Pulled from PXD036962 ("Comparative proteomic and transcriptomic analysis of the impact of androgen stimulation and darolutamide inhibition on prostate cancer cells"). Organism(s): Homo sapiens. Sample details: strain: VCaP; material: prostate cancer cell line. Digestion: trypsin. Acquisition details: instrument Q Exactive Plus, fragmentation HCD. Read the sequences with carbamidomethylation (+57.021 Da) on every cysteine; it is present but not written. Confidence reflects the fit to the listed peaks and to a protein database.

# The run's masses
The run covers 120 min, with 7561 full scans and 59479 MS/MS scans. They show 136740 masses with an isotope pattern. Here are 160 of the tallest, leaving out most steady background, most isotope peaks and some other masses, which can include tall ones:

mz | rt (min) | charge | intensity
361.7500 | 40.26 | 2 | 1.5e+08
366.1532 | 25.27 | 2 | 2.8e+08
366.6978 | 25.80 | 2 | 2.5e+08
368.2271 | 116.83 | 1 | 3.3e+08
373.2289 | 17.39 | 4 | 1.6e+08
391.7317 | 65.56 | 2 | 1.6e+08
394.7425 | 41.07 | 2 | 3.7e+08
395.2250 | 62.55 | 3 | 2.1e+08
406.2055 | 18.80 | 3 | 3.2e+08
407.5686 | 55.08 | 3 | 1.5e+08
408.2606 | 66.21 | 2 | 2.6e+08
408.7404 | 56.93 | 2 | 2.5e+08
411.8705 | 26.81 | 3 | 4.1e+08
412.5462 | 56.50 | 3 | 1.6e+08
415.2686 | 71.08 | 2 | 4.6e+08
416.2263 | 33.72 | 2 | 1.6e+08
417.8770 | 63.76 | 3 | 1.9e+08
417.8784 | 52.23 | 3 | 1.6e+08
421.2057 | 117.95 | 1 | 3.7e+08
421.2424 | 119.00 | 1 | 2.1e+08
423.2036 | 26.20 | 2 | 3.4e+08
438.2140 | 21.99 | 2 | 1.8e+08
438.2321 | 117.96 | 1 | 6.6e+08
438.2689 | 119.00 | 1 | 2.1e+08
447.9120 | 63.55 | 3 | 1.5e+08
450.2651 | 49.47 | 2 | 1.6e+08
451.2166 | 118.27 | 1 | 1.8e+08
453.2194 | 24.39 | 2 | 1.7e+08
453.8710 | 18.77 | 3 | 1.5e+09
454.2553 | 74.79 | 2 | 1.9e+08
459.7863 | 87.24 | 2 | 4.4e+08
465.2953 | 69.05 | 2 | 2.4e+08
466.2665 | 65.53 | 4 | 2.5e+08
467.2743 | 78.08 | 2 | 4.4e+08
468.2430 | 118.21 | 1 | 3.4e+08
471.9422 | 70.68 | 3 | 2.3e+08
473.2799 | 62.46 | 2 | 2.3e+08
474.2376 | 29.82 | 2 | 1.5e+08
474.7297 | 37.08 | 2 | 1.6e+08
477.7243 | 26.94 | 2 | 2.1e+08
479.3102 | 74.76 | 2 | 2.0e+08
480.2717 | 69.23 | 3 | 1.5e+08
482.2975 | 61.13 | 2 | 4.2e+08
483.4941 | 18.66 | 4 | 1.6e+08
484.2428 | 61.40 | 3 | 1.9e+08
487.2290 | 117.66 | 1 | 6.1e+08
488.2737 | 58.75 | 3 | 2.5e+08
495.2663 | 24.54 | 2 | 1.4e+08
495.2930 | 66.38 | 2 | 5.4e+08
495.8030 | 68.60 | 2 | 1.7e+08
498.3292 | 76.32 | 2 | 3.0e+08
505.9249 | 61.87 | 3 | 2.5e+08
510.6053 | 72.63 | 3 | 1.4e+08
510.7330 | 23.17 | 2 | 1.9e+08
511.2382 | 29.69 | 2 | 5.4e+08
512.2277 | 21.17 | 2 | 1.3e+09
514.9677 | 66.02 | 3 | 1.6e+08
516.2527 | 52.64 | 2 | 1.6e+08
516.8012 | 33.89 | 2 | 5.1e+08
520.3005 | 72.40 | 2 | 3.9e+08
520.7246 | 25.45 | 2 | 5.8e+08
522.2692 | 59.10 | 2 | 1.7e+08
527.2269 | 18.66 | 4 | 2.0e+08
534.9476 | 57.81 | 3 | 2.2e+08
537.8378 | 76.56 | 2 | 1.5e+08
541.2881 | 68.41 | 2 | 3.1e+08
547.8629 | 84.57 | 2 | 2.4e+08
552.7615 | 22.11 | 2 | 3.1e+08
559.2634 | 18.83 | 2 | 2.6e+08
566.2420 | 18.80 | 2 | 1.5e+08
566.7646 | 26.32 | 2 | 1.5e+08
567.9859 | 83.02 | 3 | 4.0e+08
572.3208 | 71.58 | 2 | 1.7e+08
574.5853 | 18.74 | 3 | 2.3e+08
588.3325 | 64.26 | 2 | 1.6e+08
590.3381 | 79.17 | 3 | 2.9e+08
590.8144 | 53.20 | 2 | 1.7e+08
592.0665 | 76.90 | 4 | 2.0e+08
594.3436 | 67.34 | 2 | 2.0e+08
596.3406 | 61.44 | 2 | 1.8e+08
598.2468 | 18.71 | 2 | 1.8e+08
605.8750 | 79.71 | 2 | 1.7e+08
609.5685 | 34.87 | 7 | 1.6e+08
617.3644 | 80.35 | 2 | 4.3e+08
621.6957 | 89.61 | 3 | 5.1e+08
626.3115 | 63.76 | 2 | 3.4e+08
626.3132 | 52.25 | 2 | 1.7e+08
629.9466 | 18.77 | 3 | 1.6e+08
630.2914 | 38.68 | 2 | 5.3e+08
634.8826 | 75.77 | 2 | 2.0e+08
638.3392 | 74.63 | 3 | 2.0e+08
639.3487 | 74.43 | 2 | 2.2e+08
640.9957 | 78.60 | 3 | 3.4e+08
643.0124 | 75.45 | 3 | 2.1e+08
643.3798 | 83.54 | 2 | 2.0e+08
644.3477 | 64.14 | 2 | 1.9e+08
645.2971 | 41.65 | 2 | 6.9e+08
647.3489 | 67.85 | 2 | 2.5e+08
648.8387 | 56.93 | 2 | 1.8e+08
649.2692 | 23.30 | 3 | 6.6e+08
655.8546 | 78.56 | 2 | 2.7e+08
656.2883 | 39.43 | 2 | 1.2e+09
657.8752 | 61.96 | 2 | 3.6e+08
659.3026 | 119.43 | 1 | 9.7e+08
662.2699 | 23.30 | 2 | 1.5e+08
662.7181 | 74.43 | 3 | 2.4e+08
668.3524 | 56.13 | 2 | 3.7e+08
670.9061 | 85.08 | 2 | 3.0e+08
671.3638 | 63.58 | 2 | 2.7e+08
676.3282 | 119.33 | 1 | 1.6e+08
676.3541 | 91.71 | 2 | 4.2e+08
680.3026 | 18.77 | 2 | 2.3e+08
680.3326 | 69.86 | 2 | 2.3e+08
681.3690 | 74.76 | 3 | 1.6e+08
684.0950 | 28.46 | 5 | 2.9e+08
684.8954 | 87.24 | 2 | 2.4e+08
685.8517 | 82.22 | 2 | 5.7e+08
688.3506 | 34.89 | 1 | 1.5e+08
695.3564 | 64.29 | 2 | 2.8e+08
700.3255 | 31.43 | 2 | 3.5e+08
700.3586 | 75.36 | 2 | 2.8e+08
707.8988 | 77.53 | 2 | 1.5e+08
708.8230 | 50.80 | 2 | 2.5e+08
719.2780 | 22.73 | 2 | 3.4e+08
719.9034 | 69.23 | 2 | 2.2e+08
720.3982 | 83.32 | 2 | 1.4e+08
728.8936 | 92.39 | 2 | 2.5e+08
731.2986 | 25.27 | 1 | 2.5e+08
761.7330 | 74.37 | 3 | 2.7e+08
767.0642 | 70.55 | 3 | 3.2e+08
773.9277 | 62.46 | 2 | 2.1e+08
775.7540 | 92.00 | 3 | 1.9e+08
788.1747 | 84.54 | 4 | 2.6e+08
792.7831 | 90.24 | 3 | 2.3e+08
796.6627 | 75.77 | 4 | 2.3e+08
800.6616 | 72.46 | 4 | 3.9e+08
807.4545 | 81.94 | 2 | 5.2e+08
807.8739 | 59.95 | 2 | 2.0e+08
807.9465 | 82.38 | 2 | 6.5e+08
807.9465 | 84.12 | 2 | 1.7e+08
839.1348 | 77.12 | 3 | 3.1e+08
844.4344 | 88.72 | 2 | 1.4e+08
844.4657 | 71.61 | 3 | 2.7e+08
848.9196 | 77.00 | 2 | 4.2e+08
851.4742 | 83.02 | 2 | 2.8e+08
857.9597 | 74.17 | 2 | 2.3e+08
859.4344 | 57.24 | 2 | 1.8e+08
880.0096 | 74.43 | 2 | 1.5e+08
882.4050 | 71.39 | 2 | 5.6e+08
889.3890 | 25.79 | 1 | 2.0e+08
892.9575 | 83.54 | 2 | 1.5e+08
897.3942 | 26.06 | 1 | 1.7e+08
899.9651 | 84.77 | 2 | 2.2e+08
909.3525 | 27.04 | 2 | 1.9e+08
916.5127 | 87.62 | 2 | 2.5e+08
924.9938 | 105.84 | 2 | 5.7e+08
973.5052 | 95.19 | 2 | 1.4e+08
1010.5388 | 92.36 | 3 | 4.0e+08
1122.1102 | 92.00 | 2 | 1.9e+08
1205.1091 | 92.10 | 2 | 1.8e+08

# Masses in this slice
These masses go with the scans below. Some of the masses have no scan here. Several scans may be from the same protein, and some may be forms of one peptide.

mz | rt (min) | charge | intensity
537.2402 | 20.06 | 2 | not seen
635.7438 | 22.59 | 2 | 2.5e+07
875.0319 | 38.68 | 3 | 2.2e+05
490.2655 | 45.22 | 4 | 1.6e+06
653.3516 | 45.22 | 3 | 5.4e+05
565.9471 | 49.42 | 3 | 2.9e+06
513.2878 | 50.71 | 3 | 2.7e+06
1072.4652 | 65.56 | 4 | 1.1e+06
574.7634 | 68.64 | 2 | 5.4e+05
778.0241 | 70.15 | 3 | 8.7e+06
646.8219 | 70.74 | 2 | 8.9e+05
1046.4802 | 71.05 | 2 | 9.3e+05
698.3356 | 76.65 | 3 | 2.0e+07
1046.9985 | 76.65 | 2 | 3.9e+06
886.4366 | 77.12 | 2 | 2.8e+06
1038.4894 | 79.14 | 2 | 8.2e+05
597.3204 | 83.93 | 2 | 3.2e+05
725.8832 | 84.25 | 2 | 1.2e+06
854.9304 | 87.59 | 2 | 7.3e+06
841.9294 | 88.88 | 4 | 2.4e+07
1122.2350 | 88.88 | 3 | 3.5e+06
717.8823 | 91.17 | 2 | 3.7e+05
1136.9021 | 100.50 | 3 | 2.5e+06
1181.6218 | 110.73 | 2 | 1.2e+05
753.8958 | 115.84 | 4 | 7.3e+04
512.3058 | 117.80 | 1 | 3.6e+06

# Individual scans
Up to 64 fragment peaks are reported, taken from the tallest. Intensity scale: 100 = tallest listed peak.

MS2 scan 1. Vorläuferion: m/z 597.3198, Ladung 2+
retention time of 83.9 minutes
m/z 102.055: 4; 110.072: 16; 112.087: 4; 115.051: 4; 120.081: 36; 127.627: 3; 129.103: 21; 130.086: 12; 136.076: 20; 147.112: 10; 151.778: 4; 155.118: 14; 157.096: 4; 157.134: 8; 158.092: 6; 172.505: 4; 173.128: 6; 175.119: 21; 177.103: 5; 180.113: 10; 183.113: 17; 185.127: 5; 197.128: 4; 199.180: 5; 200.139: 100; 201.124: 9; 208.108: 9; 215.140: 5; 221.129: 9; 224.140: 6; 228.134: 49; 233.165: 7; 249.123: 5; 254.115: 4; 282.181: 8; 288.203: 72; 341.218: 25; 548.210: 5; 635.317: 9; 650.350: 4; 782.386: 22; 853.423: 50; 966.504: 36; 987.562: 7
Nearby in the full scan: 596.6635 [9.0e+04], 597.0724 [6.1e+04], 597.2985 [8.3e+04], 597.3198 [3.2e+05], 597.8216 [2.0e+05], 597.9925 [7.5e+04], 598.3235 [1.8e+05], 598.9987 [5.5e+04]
Candidate: NLIAFTMDLR (99%)
From: Mediator of RNA polymerase II transcription subunit 16 (MED16, Q9Y2X0)
Assignments:
ion	m/z
immonium R-NH3	112.087
immonium F	120.081
internal IA-CO	157.134
y1-NH3	158.092
y1	175.119
internal IA	185.127
a2	200.139
internal FT-CO	221.129
b2	228.134
internal FT	249.123
y2	288.203
b3	341.218
y5	635.317
y6	782.386
y7	853.423
y8	966.504

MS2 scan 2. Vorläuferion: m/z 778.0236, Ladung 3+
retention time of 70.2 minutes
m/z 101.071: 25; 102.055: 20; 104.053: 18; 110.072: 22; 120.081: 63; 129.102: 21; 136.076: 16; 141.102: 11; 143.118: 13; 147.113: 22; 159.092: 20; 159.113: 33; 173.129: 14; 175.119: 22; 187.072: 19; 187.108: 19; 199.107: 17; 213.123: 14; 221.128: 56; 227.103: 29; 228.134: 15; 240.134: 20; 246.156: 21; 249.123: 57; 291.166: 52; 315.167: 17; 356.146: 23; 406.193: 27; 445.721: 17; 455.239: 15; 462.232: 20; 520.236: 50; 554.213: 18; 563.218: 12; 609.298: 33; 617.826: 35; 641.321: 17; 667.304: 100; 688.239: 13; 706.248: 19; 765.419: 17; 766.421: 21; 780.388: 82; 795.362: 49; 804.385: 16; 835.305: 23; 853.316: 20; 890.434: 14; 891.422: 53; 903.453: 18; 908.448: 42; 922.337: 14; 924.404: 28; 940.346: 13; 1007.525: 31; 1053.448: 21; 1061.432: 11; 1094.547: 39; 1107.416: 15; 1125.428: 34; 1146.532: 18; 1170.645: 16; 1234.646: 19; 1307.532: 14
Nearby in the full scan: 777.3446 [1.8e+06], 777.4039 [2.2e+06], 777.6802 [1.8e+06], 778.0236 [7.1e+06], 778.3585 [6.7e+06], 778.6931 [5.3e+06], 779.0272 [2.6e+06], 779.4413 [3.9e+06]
Candidate: EM(ox)EHYFSQGLSVQLFNDGSK (99%)
From: Phosphoacetylglucosamine mutase (PGM3, O95394)
Assignments:
ion	m/z
immonium Q	101.071
a1	102.055
immonium M	104.053
immonium H	110.072
immonium F	120.081
y1-H2O	129.102
immonium Y	136.076
y1	147.113
internal SV-CO	159.113
internal SV	187.108
internal VQ	228.134
y3	291.166
internal SVQ	315.167
y4	406.193
y8-H2O++	445.721
y5	520.236
b9-H2O++	554.213
b9++	563.218
y6	667.304
b5-H2O	688.239
b5	706.248
y7	780.388
b6-H2O	835.305
b6	853.316
y8-H2O	890.434
y8-NH3	891.422
y8	908.448
b7-H2O	922.337
b7	940.346
b9-CH4SO	1061.432
y10	1094.547
b9-H2O	1107.416
b9	1125.428
b11-H2O	1307.532

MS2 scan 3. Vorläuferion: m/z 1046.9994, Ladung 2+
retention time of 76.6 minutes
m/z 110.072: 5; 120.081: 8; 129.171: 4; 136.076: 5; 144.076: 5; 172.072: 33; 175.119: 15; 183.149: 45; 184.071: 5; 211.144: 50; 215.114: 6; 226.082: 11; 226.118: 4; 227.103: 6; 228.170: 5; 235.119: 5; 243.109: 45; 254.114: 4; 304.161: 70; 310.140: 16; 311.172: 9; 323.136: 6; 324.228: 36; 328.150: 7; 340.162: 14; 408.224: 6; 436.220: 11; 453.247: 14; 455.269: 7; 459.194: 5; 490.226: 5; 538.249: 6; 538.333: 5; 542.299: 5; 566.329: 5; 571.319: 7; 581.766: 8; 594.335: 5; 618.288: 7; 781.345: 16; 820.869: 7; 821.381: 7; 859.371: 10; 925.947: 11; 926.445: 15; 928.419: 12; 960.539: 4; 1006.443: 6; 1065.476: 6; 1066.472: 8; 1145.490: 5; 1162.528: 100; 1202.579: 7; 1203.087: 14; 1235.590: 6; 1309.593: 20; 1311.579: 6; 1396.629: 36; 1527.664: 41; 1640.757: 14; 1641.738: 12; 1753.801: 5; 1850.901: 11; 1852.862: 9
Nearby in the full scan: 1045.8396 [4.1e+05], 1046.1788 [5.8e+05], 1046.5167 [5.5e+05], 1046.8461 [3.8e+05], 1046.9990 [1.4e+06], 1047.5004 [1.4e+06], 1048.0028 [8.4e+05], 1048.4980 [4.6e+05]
Candidate: NGAPIIMSFPHFYQADER (99%)
From: Lysosome membrane protein 2 (SCARB2, Q14108)
Assignments:
ion	m/z
immonium H	110.072
immonium F	120.081
immonium Y	136.076
a2	144.076
b2	172.072
y1	175.119
internal PI-CO	183.149
internal PI	211.144
a3	215.114
b3-NH3	226.082
internal GAP	226.118
internal PH	235.119
b3	243.109
y2	304.161
b4-NH3	323.136
internal PII	324.228
b4	340.162
b5-NH3	436.220
b5	453.247
internal PIIM	455.269
y4	490.226
a6	538.333
internal PIIMS	542.299
b6	566.329
y9++	581.766
y5	618.288
y6	781.345
y15++	925.947
y15++ isotope	926.445
y7	928.419
y8	1065.476
y8 isotope	1066.472
y9-NH3	1145.490
y9	1162.528
y10	1309.593
y11	1396.629
y12	1527.664
y13	1640.757
y15	1850.901

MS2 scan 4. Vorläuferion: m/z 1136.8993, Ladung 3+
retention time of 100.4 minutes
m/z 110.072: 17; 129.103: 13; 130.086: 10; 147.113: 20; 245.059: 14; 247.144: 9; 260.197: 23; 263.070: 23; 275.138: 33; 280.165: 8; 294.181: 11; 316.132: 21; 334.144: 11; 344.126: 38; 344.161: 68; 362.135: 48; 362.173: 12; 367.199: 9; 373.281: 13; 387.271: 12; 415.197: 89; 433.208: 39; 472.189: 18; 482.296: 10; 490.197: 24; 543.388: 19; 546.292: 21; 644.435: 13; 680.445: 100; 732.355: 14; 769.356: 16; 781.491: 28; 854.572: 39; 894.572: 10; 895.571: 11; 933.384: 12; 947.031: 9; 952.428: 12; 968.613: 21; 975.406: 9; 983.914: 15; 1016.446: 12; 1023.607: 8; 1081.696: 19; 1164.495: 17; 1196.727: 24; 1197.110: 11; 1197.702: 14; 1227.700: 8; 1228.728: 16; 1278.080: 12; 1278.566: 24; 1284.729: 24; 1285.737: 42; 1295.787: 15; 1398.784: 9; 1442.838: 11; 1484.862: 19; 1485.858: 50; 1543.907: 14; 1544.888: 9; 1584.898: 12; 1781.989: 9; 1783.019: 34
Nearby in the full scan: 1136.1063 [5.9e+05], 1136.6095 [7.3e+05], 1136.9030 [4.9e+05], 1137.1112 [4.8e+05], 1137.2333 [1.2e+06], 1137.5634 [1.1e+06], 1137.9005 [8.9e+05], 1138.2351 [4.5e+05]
Candidate: (fo)-FVSAIEGM(ox)HPNQEDHETFVDINPLTGIILK (85%); something else (15%)
From: Lysosome membrane protein 2 (SCARB2, Q14108)
Assignments:
ion	m/z
immonium H	110.072
y1-H2O	129.103
y1-NH3	130.086
y1	147.113
a2	247.144
y2	260.197
b2	275.138
b3-H2O	344.161
b3	362.173
y3	373.281
b4-H2O	415.197
b4	433.208
internal PLTGI	482.296
y5	543.388
b5	546.292
y6	644.435
b7	732.355
y8	854.572
b16++	933.384
y9	968.613
b17-NH3++	975.406
b17++	983.914
b9	1016.446
y10	1081.696
b20++	1164.495
y11	1196.727
y21++	1197.110
y12	1295.787
y13	1442.838
y14	1543.907

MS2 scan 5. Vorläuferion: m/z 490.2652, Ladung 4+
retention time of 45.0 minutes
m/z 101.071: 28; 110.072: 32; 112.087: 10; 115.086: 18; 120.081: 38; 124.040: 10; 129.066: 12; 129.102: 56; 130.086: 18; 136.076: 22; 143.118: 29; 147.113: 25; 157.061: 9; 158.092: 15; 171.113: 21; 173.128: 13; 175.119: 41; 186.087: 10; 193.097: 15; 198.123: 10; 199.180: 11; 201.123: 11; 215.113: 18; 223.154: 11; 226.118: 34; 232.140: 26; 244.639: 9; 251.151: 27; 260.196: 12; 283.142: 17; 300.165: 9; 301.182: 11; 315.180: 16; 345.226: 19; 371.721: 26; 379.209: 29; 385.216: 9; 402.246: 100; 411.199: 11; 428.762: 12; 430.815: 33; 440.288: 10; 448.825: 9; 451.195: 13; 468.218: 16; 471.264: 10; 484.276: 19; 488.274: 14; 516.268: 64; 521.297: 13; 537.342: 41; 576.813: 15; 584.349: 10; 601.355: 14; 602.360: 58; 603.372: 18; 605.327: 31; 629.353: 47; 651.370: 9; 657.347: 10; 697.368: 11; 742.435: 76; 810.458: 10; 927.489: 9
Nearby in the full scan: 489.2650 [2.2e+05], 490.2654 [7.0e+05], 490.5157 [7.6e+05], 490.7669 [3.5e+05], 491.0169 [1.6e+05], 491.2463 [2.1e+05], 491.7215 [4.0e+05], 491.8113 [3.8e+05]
Candidate: IHQHILPQGQGM(ox)LSGIGR (99%)
From: Nuclear pore complex protein Nup133 (NUP133, Q8WUM0)
Assignments:
ion	m/z
immonium Q	101.071
immonium H	110.072
immonium R-NH3	112.087
internal GI-CO	143.118
y1-NH3	158.092
internal GI	171.113
internal LS-CO	173.128
y1	175.119
internal QG	186.087
internal PQ-CO	198.123
internal LS	201.123
y2-NH3	215.113
a2	223.154
internal PQ	226.118
y2	232.140
b2	251.151
internal PQG	283.142
b5++	315.180
y3	345.226
b6++	371.721
b3	379.209
y4-NH3	385.216
y4	402.246
internal PQGQ	411.199
internal PQGQG	468.218
y5-H2O	471.264
b8++	484.276
a4	488.274
b4	516.268
b10++	576.813
y6-H2O	584.349
a5	601.355
y6	602.360
b11++	605.327
b5	629.353
b6	742.435

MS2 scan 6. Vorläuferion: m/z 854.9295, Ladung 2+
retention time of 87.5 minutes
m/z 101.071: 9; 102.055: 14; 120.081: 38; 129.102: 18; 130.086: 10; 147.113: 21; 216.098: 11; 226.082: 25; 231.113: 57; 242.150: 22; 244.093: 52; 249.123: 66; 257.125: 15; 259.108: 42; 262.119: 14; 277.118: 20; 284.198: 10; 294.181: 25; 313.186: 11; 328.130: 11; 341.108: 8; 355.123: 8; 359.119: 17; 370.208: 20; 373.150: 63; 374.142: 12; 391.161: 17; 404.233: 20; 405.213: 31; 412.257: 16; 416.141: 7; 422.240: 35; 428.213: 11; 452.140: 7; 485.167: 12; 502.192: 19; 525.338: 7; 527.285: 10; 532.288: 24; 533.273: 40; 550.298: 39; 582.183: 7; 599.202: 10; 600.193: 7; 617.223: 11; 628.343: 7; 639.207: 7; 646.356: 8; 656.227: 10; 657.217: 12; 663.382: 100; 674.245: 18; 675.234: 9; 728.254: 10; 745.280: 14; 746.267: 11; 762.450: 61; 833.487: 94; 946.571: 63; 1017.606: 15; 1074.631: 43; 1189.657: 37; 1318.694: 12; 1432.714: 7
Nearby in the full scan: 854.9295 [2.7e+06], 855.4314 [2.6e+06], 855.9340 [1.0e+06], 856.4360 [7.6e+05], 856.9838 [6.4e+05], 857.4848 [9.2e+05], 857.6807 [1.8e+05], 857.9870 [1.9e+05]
Candidate: EFNEDGALAVLQQFK (99%)
From: Heterogeneous nuclear ribonucleoprotein Q (SYNCRIP, O60506)
Assignments:
ion	m/z
immonium Q	101.071
a1	102.055
immonium F	120.081
y1-H2O	129.102
y1-NH3	130.086
y1	147.113
internal NE-CO	216.098
internal NE-H2O	226.082
internal LQ	242.150
internal NE	244.093
a2	249.123
internal QQ	257.125
b2-H2O	259.108
internal FN	262.119
b2	277.118
internal LAV	284.198
y2	294.181
internal GALA	313.186
internal NED-H2O	341.108
internal NED	359.119
internal LQQ	370.208
b3-H2O	373.150
b3	391.161
y3-NH3	405.213
internal AVLQ	412.257
internal NEDG	416.141
y3	422.240
b4-H2O	502.192
y4-H2O	532.288
y4-NH3	533.273
y4	550.298
b5-H2O	617.223
y5-NH3	646.356
y5	663.382
b6-H2O	674.245
b7-H2O	745.280
b7-NH3	746.267
y6	762.450
y7	833.487
y8	946.571
y9	1017.606
y10	1074.631
y11	1189.657
y12	1318.694

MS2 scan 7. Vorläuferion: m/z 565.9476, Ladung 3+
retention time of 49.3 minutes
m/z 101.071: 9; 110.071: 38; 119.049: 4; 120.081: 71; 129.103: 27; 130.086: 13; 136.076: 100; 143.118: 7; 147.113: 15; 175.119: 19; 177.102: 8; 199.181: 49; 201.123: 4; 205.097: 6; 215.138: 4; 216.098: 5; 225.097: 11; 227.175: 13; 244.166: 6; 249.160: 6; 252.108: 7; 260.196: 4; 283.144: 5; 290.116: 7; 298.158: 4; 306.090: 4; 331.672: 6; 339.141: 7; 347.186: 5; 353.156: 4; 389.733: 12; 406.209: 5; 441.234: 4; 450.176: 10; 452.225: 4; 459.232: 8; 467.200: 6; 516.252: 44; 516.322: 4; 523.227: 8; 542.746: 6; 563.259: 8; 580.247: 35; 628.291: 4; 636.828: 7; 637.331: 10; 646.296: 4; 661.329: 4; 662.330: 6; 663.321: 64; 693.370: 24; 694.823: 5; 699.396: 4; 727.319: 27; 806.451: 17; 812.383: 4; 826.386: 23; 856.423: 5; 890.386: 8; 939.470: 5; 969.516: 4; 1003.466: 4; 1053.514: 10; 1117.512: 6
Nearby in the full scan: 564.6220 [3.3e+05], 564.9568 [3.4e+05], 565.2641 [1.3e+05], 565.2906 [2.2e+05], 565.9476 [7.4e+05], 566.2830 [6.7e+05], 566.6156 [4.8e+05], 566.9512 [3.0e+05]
Candidate: LLQSHNLYFGSNM(ox)R (99%)
From: Nuclear pore complex protein Nup85 (NUP85, Q9BW27)
Assignments:
ion	m/z
immonium Q	101.071
immonium H	110.071
immonium F	120.081
immonium Y	136.076
y1	175.119
internal FG-CO	177.102
a2	199.181
internal FG	205.097
internal QS	216.098
internal SH	225.097
b2	227.175
internal HN	252.108
internal SHN	339.141
b6++	347.186
internal QSH	353.156
internal SHNL	452.225
y4-CH4SO	459.232
internal QSHN	467.200
y5-CH4SO	516.252
y4	523.227
y5	580.247
y6-CH4SO	663.321
b6	693.370
y6	727.319
b7	806.451
y7-CH4SO	826.386
y7	890.386
y8-CH4SO	939.470
b8	969.516
y8	1003.466
y9-CH4SO	1053.514
y9	1117.512

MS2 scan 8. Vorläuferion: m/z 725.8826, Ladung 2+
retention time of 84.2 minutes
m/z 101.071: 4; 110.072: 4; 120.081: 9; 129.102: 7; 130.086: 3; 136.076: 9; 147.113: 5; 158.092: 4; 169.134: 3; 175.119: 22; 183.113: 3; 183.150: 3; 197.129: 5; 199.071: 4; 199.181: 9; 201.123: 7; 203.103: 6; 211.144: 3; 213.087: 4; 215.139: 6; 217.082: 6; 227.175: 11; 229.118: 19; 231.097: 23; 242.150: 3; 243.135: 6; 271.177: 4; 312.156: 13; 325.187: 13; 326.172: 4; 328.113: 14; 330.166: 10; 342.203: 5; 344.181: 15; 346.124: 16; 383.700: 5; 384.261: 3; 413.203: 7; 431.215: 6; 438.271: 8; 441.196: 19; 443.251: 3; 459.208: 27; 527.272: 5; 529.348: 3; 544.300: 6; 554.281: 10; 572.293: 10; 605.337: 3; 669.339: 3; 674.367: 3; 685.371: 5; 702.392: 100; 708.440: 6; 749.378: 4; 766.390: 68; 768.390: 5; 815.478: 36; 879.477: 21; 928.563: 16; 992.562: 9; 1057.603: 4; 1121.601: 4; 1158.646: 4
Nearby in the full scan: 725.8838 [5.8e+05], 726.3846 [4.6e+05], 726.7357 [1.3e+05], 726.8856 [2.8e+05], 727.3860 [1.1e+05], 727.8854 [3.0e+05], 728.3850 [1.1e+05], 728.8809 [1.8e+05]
Candidate: IDTEILPSLFM(ox)R (99%)
From: Mediator of RNA polymerase II transcription subunit 16 (MED16, Q9Y2X0)
Assignments:
ion	m/z
immonium F	120.081
y1-NH3	158.092
y1	175.119
a2	201.123
b2	229.118
b3-H2O	312.156
internal TEI-H2O	326.172
internal DTE-H2O	328.113
b3	330.166
internal TEI	344.181
internal DTE	346.124
y6++	383.700
a4	431.215
b4-H2O	441.196
b4	459.208
a5	544.300
b5-H2O	554.281
b5	572.293
y5-CH4SO	605.337
y5	669.339
b6	685.371
y6-CH4SO	702.392
y6	766.390
y7-CH4SO	815.478
y7	879.477
y8-CH4SO	928.563
y8	992.562
y9-CH4SO	1057.603
y9	1121.601
y10-CH4SO	1158.646

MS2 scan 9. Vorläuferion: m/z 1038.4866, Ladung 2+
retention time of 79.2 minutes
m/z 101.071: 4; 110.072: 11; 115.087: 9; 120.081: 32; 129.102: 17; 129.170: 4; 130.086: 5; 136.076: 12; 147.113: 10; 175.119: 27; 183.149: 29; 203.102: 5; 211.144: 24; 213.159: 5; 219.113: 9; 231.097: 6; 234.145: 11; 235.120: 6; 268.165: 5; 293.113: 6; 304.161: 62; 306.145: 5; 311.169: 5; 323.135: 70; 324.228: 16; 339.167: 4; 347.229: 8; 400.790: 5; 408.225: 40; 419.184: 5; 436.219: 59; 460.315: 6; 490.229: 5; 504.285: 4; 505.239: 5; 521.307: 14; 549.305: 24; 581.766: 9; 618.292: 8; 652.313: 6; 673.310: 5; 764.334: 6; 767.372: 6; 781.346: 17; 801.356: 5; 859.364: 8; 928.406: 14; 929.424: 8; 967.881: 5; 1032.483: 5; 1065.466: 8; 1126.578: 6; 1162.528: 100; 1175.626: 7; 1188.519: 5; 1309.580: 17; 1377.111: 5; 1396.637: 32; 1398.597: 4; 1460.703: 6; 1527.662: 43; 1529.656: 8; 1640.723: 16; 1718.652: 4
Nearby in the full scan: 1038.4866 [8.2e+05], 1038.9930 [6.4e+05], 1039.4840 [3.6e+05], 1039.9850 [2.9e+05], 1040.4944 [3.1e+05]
Relative to scan 3, the neutral mass is about 17.03 Da lighter. The peaks in common include scan 3's y7, y8, y9, y9++, y10, y11, y12 and y13. Shifted by that mass: that scan's b4 to 323.135, b5 to 436.219, b6 to 549.305.
Candidate: N(-nh3)GAPIIMSFPHFYQADER (70%); something else (30%)
From: Lysosome membrane protein 2 (SCARB2, Q14108), if the peptide is right
Assignments:
ion	m/z
immonium Q	101.071
immonium H	110.072
immonium F	120.081
immonium Y	136.076
y1	175.119
internal PI-CO	183.149
internal PI	211.144
internal PH	235.120
y2	304.161
b4	323.135
internal PII	324.228
a5	408.225
y3	419.184
b5	436.219
y4	490.229
a6	521.307
b6	549.305
y9++	581.766
y5	618.292
internal PHFYQ	673.310
y12++	764.334
b8	767.372
y6	781.346
y7	928.406
y8	1065.466
y9	1162.528
y10	1309.580
y11	1396.637
y12	1527.662
y13	1640.723

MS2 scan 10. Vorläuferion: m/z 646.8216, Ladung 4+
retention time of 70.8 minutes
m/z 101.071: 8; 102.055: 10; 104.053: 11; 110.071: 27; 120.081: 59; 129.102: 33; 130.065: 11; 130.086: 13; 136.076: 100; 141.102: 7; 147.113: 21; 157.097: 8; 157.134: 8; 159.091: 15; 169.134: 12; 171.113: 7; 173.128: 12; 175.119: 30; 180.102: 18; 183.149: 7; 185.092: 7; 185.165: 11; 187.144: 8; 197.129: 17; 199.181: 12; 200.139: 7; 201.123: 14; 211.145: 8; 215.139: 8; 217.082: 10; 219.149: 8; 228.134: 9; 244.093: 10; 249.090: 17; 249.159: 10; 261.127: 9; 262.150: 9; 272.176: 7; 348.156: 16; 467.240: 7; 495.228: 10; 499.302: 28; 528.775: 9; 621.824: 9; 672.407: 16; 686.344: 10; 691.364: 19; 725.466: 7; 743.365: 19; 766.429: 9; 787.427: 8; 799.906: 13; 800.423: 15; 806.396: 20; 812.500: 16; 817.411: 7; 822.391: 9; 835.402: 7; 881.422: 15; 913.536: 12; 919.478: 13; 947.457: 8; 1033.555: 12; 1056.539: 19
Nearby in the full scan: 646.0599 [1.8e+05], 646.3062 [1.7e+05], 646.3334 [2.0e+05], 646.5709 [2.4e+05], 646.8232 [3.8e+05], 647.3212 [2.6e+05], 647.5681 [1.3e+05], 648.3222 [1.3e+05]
Candidate: TM(ox)VFPVMYLNESVHIDKETASR isolated at M+1 (99%)
From: Lysosome membrane protein 2 (SCARB2, Q14108)
Assignments:
ion	m/z
immonium E	102.055
immonium M	104.053
immonium H	110.071
immonium F	120.081
immonium Y	136.076
internal PV-CO	169.134
y1	175.119
b2-CH4SO	185.092
internal PV	197.129
internal LN-CO	200.139
internal ES	217.082
internal LN	228.134
internal NE	244.093
b2	249.090
y2	262.150
b3	348.156
b4	495.228
y9++	528.775
y11++	621.824
y12++	686.344
y6	691.364
y13++	743.365
y14++	799.906
y7	806.396
b7	822.391
y8	919.478
y9	1056.539

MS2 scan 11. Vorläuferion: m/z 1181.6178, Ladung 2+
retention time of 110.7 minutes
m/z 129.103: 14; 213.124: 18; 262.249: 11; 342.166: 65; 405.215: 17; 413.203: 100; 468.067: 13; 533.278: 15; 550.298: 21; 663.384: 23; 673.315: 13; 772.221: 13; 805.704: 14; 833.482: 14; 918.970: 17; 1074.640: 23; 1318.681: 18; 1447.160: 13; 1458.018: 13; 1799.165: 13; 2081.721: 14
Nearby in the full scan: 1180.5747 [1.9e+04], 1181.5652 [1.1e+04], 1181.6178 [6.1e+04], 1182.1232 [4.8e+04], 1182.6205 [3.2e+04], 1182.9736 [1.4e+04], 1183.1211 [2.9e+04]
Against scan 6, this peptide measures about 653.38 Da heavier. Shared peaks include scan 6's y4, y5, y7, y10 and y12.
Candidate: (fo)-AIEALKEFNEDGALAVLQQFK (90%)
From: Heterogeneous nuclear ribonucleoprotein Q (SYNCRIP, O60506)
Assignments:
ion	m/z
y1-H2O	129.103
b2	213.124
b3	342.166
y3-NH3	405.215
b4	413.203
y4-NH3	533.278
y4	550.298
y5	663.384
b12++	673.315
y7	833.482
y16++	918.970
y10	1074.640
y12	1318.681

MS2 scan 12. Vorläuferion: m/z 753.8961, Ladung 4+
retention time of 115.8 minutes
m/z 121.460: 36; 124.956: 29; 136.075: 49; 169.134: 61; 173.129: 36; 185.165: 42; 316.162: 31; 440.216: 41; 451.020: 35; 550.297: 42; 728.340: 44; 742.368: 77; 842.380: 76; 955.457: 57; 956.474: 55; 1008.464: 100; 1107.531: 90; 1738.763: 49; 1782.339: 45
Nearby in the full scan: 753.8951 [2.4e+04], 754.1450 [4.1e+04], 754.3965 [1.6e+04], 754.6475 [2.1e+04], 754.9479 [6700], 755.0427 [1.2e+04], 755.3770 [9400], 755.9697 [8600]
Candidate: no confident match

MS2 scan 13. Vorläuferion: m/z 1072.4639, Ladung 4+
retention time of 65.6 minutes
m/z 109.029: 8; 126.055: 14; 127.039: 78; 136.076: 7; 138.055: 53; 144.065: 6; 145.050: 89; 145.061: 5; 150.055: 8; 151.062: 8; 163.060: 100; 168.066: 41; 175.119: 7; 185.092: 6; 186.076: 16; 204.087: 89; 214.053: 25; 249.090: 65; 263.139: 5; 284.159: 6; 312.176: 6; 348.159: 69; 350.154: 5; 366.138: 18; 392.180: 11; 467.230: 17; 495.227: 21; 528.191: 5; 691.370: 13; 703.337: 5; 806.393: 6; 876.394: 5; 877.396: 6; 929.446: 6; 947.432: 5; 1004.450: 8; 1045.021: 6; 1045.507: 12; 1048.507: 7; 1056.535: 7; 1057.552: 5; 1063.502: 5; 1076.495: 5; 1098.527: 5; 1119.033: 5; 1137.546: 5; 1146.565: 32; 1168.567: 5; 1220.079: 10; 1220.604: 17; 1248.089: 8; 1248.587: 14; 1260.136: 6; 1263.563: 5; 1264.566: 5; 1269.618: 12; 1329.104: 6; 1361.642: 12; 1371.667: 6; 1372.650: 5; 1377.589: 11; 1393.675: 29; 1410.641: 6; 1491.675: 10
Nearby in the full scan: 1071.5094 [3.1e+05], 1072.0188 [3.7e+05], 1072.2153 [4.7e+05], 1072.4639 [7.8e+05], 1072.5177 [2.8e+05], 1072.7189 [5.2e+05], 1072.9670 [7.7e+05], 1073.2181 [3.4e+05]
Candidate: unknown

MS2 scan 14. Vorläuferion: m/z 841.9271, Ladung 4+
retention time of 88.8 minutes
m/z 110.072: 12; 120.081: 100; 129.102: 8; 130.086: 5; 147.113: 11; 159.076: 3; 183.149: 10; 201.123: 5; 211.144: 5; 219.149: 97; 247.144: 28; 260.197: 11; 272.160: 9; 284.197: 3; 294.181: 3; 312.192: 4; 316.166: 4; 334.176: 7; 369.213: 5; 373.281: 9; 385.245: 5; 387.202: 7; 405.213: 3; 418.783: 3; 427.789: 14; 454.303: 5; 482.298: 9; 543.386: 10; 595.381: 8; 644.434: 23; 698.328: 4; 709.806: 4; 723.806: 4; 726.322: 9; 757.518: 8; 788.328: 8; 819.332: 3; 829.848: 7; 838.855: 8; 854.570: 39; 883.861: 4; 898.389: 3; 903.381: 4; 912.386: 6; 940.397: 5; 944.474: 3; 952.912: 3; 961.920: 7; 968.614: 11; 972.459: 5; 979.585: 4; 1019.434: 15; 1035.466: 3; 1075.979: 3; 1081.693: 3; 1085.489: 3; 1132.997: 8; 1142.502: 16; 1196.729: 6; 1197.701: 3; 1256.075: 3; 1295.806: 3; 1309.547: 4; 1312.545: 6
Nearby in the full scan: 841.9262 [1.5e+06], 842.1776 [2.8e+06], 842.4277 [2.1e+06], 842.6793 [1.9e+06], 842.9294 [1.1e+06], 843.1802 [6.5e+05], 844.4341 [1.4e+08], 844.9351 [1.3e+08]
Against scan 4, this peptide measures about 44.00 Da lighter. The peaks in common include that scan's y2, y3, y5, y6, y8, y9, y10 and y11. Shifted by that mass, divided by the ion's charge: scan 4's b9 to 972.459, b17++ to 961.920, b20++ to 1142.502.
Candidate: FVSAIEGMHPNQEDHETFVDINPLTGIILK (99%)
From: Lysosome membrane protein 2 (SCARB2, Q14108)
Assignments:
ion	m/z
immonium H	110.072
immonium F	120.081
y1-H2O	129.102
y1-NH3	130.086
y1	147.113
internal SA	159.076
internal PL-CO	183.149
internal PL	211.144
a2	219.149
b2	247.144
y2	260.197
internal SAI	272.160
internal GII	284.197
internal PLT-H2O	294.181
internal PLT	312.192
b3-H2O	316.166
b3	334.176
internal PLTG	369.213
y3	373.281
internal LTGI	385.245
b4-H2O	387.202
b4	405.213
y8-H2O++	418.783
y8++	427.789
internal PLTGI	482.298
y5	543.386
internal PLTGII	595.381
y6	644.434
y7	757.518
y8	854.570
b17-H2O++	952.912
b17++	961.920
y9	968.614
b9	972.459
b19-H2O++	1075.979
y10	1081.693
b20++	1142.502
y11	1196.729
b22++	1256.075

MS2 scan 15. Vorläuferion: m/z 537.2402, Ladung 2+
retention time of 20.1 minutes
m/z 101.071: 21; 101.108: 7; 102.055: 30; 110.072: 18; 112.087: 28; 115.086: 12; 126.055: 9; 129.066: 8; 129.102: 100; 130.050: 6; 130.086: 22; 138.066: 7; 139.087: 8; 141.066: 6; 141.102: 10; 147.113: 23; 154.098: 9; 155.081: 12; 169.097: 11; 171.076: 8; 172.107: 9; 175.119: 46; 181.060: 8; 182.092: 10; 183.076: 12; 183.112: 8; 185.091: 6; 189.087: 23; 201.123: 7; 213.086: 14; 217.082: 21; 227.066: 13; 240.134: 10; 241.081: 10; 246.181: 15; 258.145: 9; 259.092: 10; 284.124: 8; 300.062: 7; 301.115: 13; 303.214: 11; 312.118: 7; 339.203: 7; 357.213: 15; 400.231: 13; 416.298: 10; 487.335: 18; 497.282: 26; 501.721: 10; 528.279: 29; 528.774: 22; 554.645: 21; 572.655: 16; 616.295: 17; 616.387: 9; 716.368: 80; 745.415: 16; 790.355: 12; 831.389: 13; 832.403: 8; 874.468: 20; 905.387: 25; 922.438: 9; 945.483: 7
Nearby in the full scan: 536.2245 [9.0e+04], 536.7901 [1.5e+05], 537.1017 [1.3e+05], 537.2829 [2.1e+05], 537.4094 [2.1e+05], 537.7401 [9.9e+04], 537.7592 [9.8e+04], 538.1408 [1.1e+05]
Candidate: APDADDQDVK (90%)
From: Zinc finger protein 830 (ZNF830, Q96NB3)
Assignments:
ion	m/z
immonium Q	101.071
immonium K	101.108
y1-H2O	129.102
y1-NH3	130.086
a2	141.102
y1	147.113
b2	169.097
y2	246.181
b3	284.124
y9++	501.721
y7	790.355
y8	905.387

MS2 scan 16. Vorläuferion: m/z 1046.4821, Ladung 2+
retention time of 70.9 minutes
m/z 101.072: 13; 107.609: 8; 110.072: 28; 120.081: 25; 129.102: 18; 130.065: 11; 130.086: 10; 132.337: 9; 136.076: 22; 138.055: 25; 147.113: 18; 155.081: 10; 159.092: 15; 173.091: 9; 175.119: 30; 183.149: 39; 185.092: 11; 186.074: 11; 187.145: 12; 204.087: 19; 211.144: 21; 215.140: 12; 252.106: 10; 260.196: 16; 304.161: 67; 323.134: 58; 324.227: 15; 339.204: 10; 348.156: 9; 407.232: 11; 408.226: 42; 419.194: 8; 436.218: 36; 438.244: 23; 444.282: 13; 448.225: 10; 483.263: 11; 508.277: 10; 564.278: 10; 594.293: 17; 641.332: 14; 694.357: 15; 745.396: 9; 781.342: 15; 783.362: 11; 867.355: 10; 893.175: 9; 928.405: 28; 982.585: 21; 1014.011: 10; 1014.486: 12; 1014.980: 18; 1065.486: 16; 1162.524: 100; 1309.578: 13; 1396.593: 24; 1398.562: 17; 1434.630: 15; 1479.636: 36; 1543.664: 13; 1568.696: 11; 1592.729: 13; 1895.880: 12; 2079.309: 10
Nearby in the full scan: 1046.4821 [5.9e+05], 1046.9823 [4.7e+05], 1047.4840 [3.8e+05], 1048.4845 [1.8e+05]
Relative to scan 3, the neutral mass is about 1.03 Da lighter. Shared peaks include that scan's y1, y2, y6, y7, y8, y9 and y10.
Candidate: N(-nh3)GAPIIM(ox)SFPHFYQADER (70%); something else (30%)
From: Lysosome membrane protein 2 (SCARB2, Q14108), if the peptide is right
Assignments:
ion	m/z
immonium Q	101.072
immonium H	110.072
immonium F	120.081
immonium Y	136.076
y1	175.119
y2	304.161
b4	323.134
internal PII	324.227
internal GAPI	339.204
internal IM(ox)S	348.156
a5	408.226
y3	419.194
b5	436.218
y6	781.342
b8	783.362
y7	928.405
precursor-CH4SO++	1014.486
precursor-CH4SO++ isotope	1014.980
y8	1065.486
y9	1162.524
y10	1309.578
y12	1543.664

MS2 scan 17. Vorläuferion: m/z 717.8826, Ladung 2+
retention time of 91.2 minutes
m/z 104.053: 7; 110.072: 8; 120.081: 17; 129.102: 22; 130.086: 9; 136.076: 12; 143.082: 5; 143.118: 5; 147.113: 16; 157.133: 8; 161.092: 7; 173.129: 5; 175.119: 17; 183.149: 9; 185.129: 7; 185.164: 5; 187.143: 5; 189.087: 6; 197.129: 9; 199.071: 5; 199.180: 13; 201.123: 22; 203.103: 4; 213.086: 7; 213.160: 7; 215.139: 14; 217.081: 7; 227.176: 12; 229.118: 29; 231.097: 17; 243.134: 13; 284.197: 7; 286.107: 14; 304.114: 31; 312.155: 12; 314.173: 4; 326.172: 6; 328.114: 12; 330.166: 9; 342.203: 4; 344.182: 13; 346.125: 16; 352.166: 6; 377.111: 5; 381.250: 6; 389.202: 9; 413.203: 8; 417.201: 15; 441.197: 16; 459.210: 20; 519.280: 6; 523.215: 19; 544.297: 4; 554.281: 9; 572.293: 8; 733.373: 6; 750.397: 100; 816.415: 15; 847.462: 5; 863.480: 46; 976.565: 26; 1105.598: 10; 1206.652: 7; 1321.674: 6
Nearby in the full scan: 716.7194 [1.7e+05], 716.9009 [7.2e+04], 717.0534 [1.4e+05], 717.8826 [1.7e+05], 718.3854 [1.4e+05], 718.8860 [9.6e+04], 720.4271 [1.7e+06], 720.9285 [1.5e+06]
Against scan 8, this peptide measures about 16.00 Da lighter. Shared peaks include that scan's b2, b3, b4, b5 and y1. Moved by the same mass: scan 8's y6 to 750.397, y7 to 863.480, y8 to 976.565, y9 to 1105.598.
Candidate: IDTEILPSLFMR (90%)
From: Mediator of RNA polymerase II transcription subunit 16 (MED16, Q9Y2X0)
Assignments:
ion	m/z
immonium M	104.053
immonium F	120.081
y1	175.119
internal DT-CO	189.087
internal DT-H2O	199.071
internal IL-CO	199.180
a2	201.123
internal TE-CO	203.103
internal TE-H2O	213.086
internal EI-CO	215.139
internal DT	217.081
internal IL	227.176
b2	229.118
internal TE	231.097
internal EI	243.134
b3-H2O	312.155
internal TEI-H2O	326.172
internal DTE-H2O	328.114
b3	330.166
internal TEI	344.182
internal DTE	346.125
b4-H2O	441.197
b4	459.210
y9-H2O++	544.297
b5-H2O	554.281
b5	572.293
y6-NH3	733.373
y6	750.397
y7	863.480
y8	976.565
y9	1105.598
y10	1206.652
y11	1321.674

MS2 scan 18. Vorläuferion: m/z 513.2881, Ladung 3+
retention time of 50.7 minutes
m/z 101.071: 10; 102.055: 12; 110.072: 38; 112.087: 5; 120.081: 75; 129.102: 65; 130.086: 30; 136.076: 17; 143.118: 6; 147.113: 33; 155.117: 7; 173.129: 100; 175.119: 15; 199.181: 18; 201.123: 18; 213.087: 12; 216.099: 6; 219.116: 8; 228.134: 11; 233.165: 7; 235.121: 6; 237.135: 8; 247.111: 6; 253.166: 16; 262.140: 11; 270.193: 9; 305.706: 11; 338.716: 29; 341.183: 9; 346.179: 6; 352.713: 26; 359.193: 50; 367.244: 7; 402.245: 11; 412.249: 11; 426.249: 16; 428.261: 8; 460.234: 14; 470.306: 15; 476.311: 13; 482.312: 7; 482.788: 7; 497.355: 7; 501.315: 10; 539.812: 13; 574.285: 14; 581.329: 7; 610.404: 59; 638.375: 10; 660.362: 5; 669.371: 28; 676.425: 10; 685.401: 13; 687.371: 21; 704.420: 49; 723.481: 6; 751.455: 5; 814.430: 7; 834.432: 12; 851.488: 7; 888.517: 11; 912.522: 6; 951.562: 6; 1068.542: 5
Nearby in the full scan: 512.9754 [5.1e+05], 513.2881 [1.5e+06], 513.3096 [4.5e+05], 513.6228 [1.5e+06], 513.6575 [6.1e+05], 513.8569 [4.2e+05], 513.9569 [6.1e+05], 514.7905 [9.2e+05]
Candidate: SLLRPHFLNTPDK (99%)
From: Mediator of RNA polymerase II transcription subunit 16 (MED16, Q9Y2X0)
Assignments:
ion	m/z
immonium H	110.072
immonium R-NH3	112.087
immonium F	120.081
y1-H2O	129.102
y1-NH3	130.086
y1	147.113
a2	173.129
b2	201.123
internal PD	213.087
internal NT	216.099
internal LN	228.134
internal PH	235.121
y2	262.140
internal LR	270.193
y3-H2O	341.183
b6++	352.713
y3	359.193
internal LRP	367.244
b7++	426.249
y4	460.234
b4	470.306
b8++	482.788
b9++	539.812
y5	574.285
b10-H2O++	581.329
y11-H2O++	660.362
y11++	669.371
a6	676.425
y6	687.371
b6	704.420
y7	834.432
b7	851.488
y9	1068.542

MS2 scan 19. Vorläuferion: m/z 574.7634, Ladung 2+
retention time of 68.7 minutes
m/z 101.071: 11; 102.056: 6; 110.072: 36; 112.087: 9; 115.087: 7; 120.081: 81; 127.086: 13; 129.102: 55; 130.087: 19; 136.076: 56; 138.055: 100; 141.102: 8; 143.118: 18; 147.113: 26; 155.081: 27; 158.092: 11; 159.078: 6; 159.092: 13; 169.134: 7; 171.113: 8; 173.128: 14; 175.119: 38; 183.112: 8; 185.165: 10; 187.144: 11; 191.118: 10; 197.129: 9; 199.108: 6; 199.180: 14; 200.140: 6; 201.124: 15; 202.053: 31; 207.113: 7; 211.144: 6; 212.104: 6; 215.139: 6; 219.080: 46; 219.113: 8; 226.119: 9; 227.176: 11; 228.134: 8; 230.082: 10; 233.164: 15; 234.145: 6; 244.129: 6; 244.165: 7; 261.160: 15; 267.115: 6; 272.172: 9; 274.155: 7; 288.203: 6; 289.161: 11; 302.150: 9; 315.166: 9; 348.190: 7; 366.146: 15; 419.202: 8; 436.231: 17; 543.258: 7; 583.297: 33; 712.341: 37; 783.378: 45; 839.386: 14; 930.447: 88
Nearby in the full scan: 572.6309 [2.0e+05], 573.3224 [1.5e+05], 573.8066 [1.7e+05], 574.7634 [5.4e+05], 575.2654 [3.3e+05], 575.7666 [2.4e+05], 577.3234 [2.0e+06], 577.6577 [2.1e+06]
Candidate: AM(ox)FAEFFGGR (99%)
From: DnaJ homolog subfamily B member 1 (DNAJB1, P25685)
Assignments:
ion	m/z
immonium E	102.056
immonium R-NH3	112.087
immonium F	120.081
b2-CH4SO	155.081
y1-NH3	158.092
y1	175.119
b2	219.080
y3	289.161
b3-CH4SO	302.150
b3	366.146
y4-NH3	419.202
y4	436.231
y5	583.297
y6	712.341
y7	783.378
y8	930.447

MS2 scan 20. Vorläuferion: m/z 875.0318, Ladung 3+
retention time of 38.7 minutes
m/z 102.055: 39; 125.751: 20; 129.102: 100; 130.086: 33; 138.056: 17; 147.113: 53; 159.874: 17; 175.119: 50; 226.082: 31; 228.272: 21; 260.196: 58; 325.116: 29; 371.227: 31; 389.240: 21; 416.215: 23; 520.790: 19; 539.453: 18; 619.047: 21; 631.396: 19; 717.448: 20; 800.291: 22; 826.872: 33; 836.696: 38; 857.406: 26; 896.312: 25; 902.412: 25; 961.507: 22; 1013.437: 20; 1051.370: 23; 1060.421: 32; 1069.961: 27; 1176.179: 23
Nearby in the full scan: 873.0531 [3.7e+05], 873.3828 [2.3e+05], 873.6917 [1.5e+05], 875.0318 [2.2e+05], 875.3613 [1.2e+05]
Candidate: unassigned

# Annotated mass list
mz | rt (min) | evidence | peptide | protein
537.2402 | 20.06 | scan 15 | APDADDQDVK | ZNF830
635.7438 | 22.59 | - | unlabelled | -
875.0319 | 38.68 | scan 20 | unlabelled | -
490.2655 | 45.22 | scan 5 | IHQHILPQGQGM(ox)LSGIGR | NUP133
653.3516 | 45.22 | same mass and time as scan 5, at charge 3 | IHQHILPQGQGM(ox)LSGIGR | NUP133
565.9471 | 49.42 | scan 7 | LLQSHNLYFGSNM(ox)R | NUP85
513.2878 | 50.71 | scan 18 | SLLRPHFLNTPDK | MED16
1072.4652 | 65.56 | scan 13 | unlabelled | -
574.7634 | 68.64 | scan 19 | AM(ox)FAEFFGGR | DNAJB1
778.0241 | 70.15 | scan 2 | EM(ox)EHYFSQGLSVQLFNDGSK | PGM3
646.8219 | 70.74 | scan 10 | TM(ox)VFPVMYLNESVHIDKETASR isolated at M+1 | SCARB2
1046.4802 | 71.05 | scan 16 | N(-nh3)GAPIIM(ox)SFPHFYQADER (uncertain) | SCARB2, if the peptide is right
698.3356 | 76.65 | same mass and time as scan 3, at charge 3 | NGAPIIMSFPHFYQADER | SCARB2
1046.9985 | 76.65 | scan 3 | NGAPIIMSFPHFYQADER | SCARB2
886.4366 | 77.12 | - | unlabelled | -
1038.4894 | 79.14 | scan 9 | N(-nh3)GAPIIMSFPHFYQADER (uncertain) | SCARB2, if the peptide is right
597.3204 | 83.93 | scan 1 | NLIAFTMDLR | MED16
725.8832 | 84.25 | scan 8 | IDTEILPSLFM(ox)R | MED16
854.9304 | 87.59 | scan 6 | EFNEDGALAVLQQFK | SYNCRIP
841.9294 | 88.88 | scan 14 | FVSAIEGMHPNQEDHETFVDINPLTGIILK | SCARB2
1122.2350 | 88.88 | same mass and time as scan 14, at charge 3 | FVSAIEGMHPNQEDHETFVDINPLTGIILK | SCARB2
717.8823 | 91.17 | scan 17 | IDTEILPSLFMR | MED16
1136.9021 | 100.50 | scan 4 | (fo)-FVSAIEGM(ox)HPNQEDHETFVDINPLTGIILK | SCARB2
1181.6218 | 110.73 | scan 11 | (fo)-AIEALKEFNEDGALAVLQQFK | SYNCRIP
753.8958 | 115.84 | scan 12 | unlabelled | -
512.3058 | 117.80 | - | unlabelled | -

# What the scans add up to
- Scans 1, 8, 17 and 18: 3 peptides of Mediator of RNA polymerase II transcription subunit 16 (MED16, Q9Y2X0). These scans cover residues 43-52, 255-266 and 562-574 of its 877 residues.
- Scans 3, 4, 10 and 14: 3 peptides of Lysosome membrane protein 2 (SCARB2, Q14108). These scans cover residues 331-378 and 403-424 of its 478 residues. Scans 9 and 16 may belong here too.
- Scans 6 and 11: 2 peptides of Heterogeneous nuclear ribonucleoprotein Q (SYNCRIP, O60506). These scans cover residues 61-81 of its 623 residues.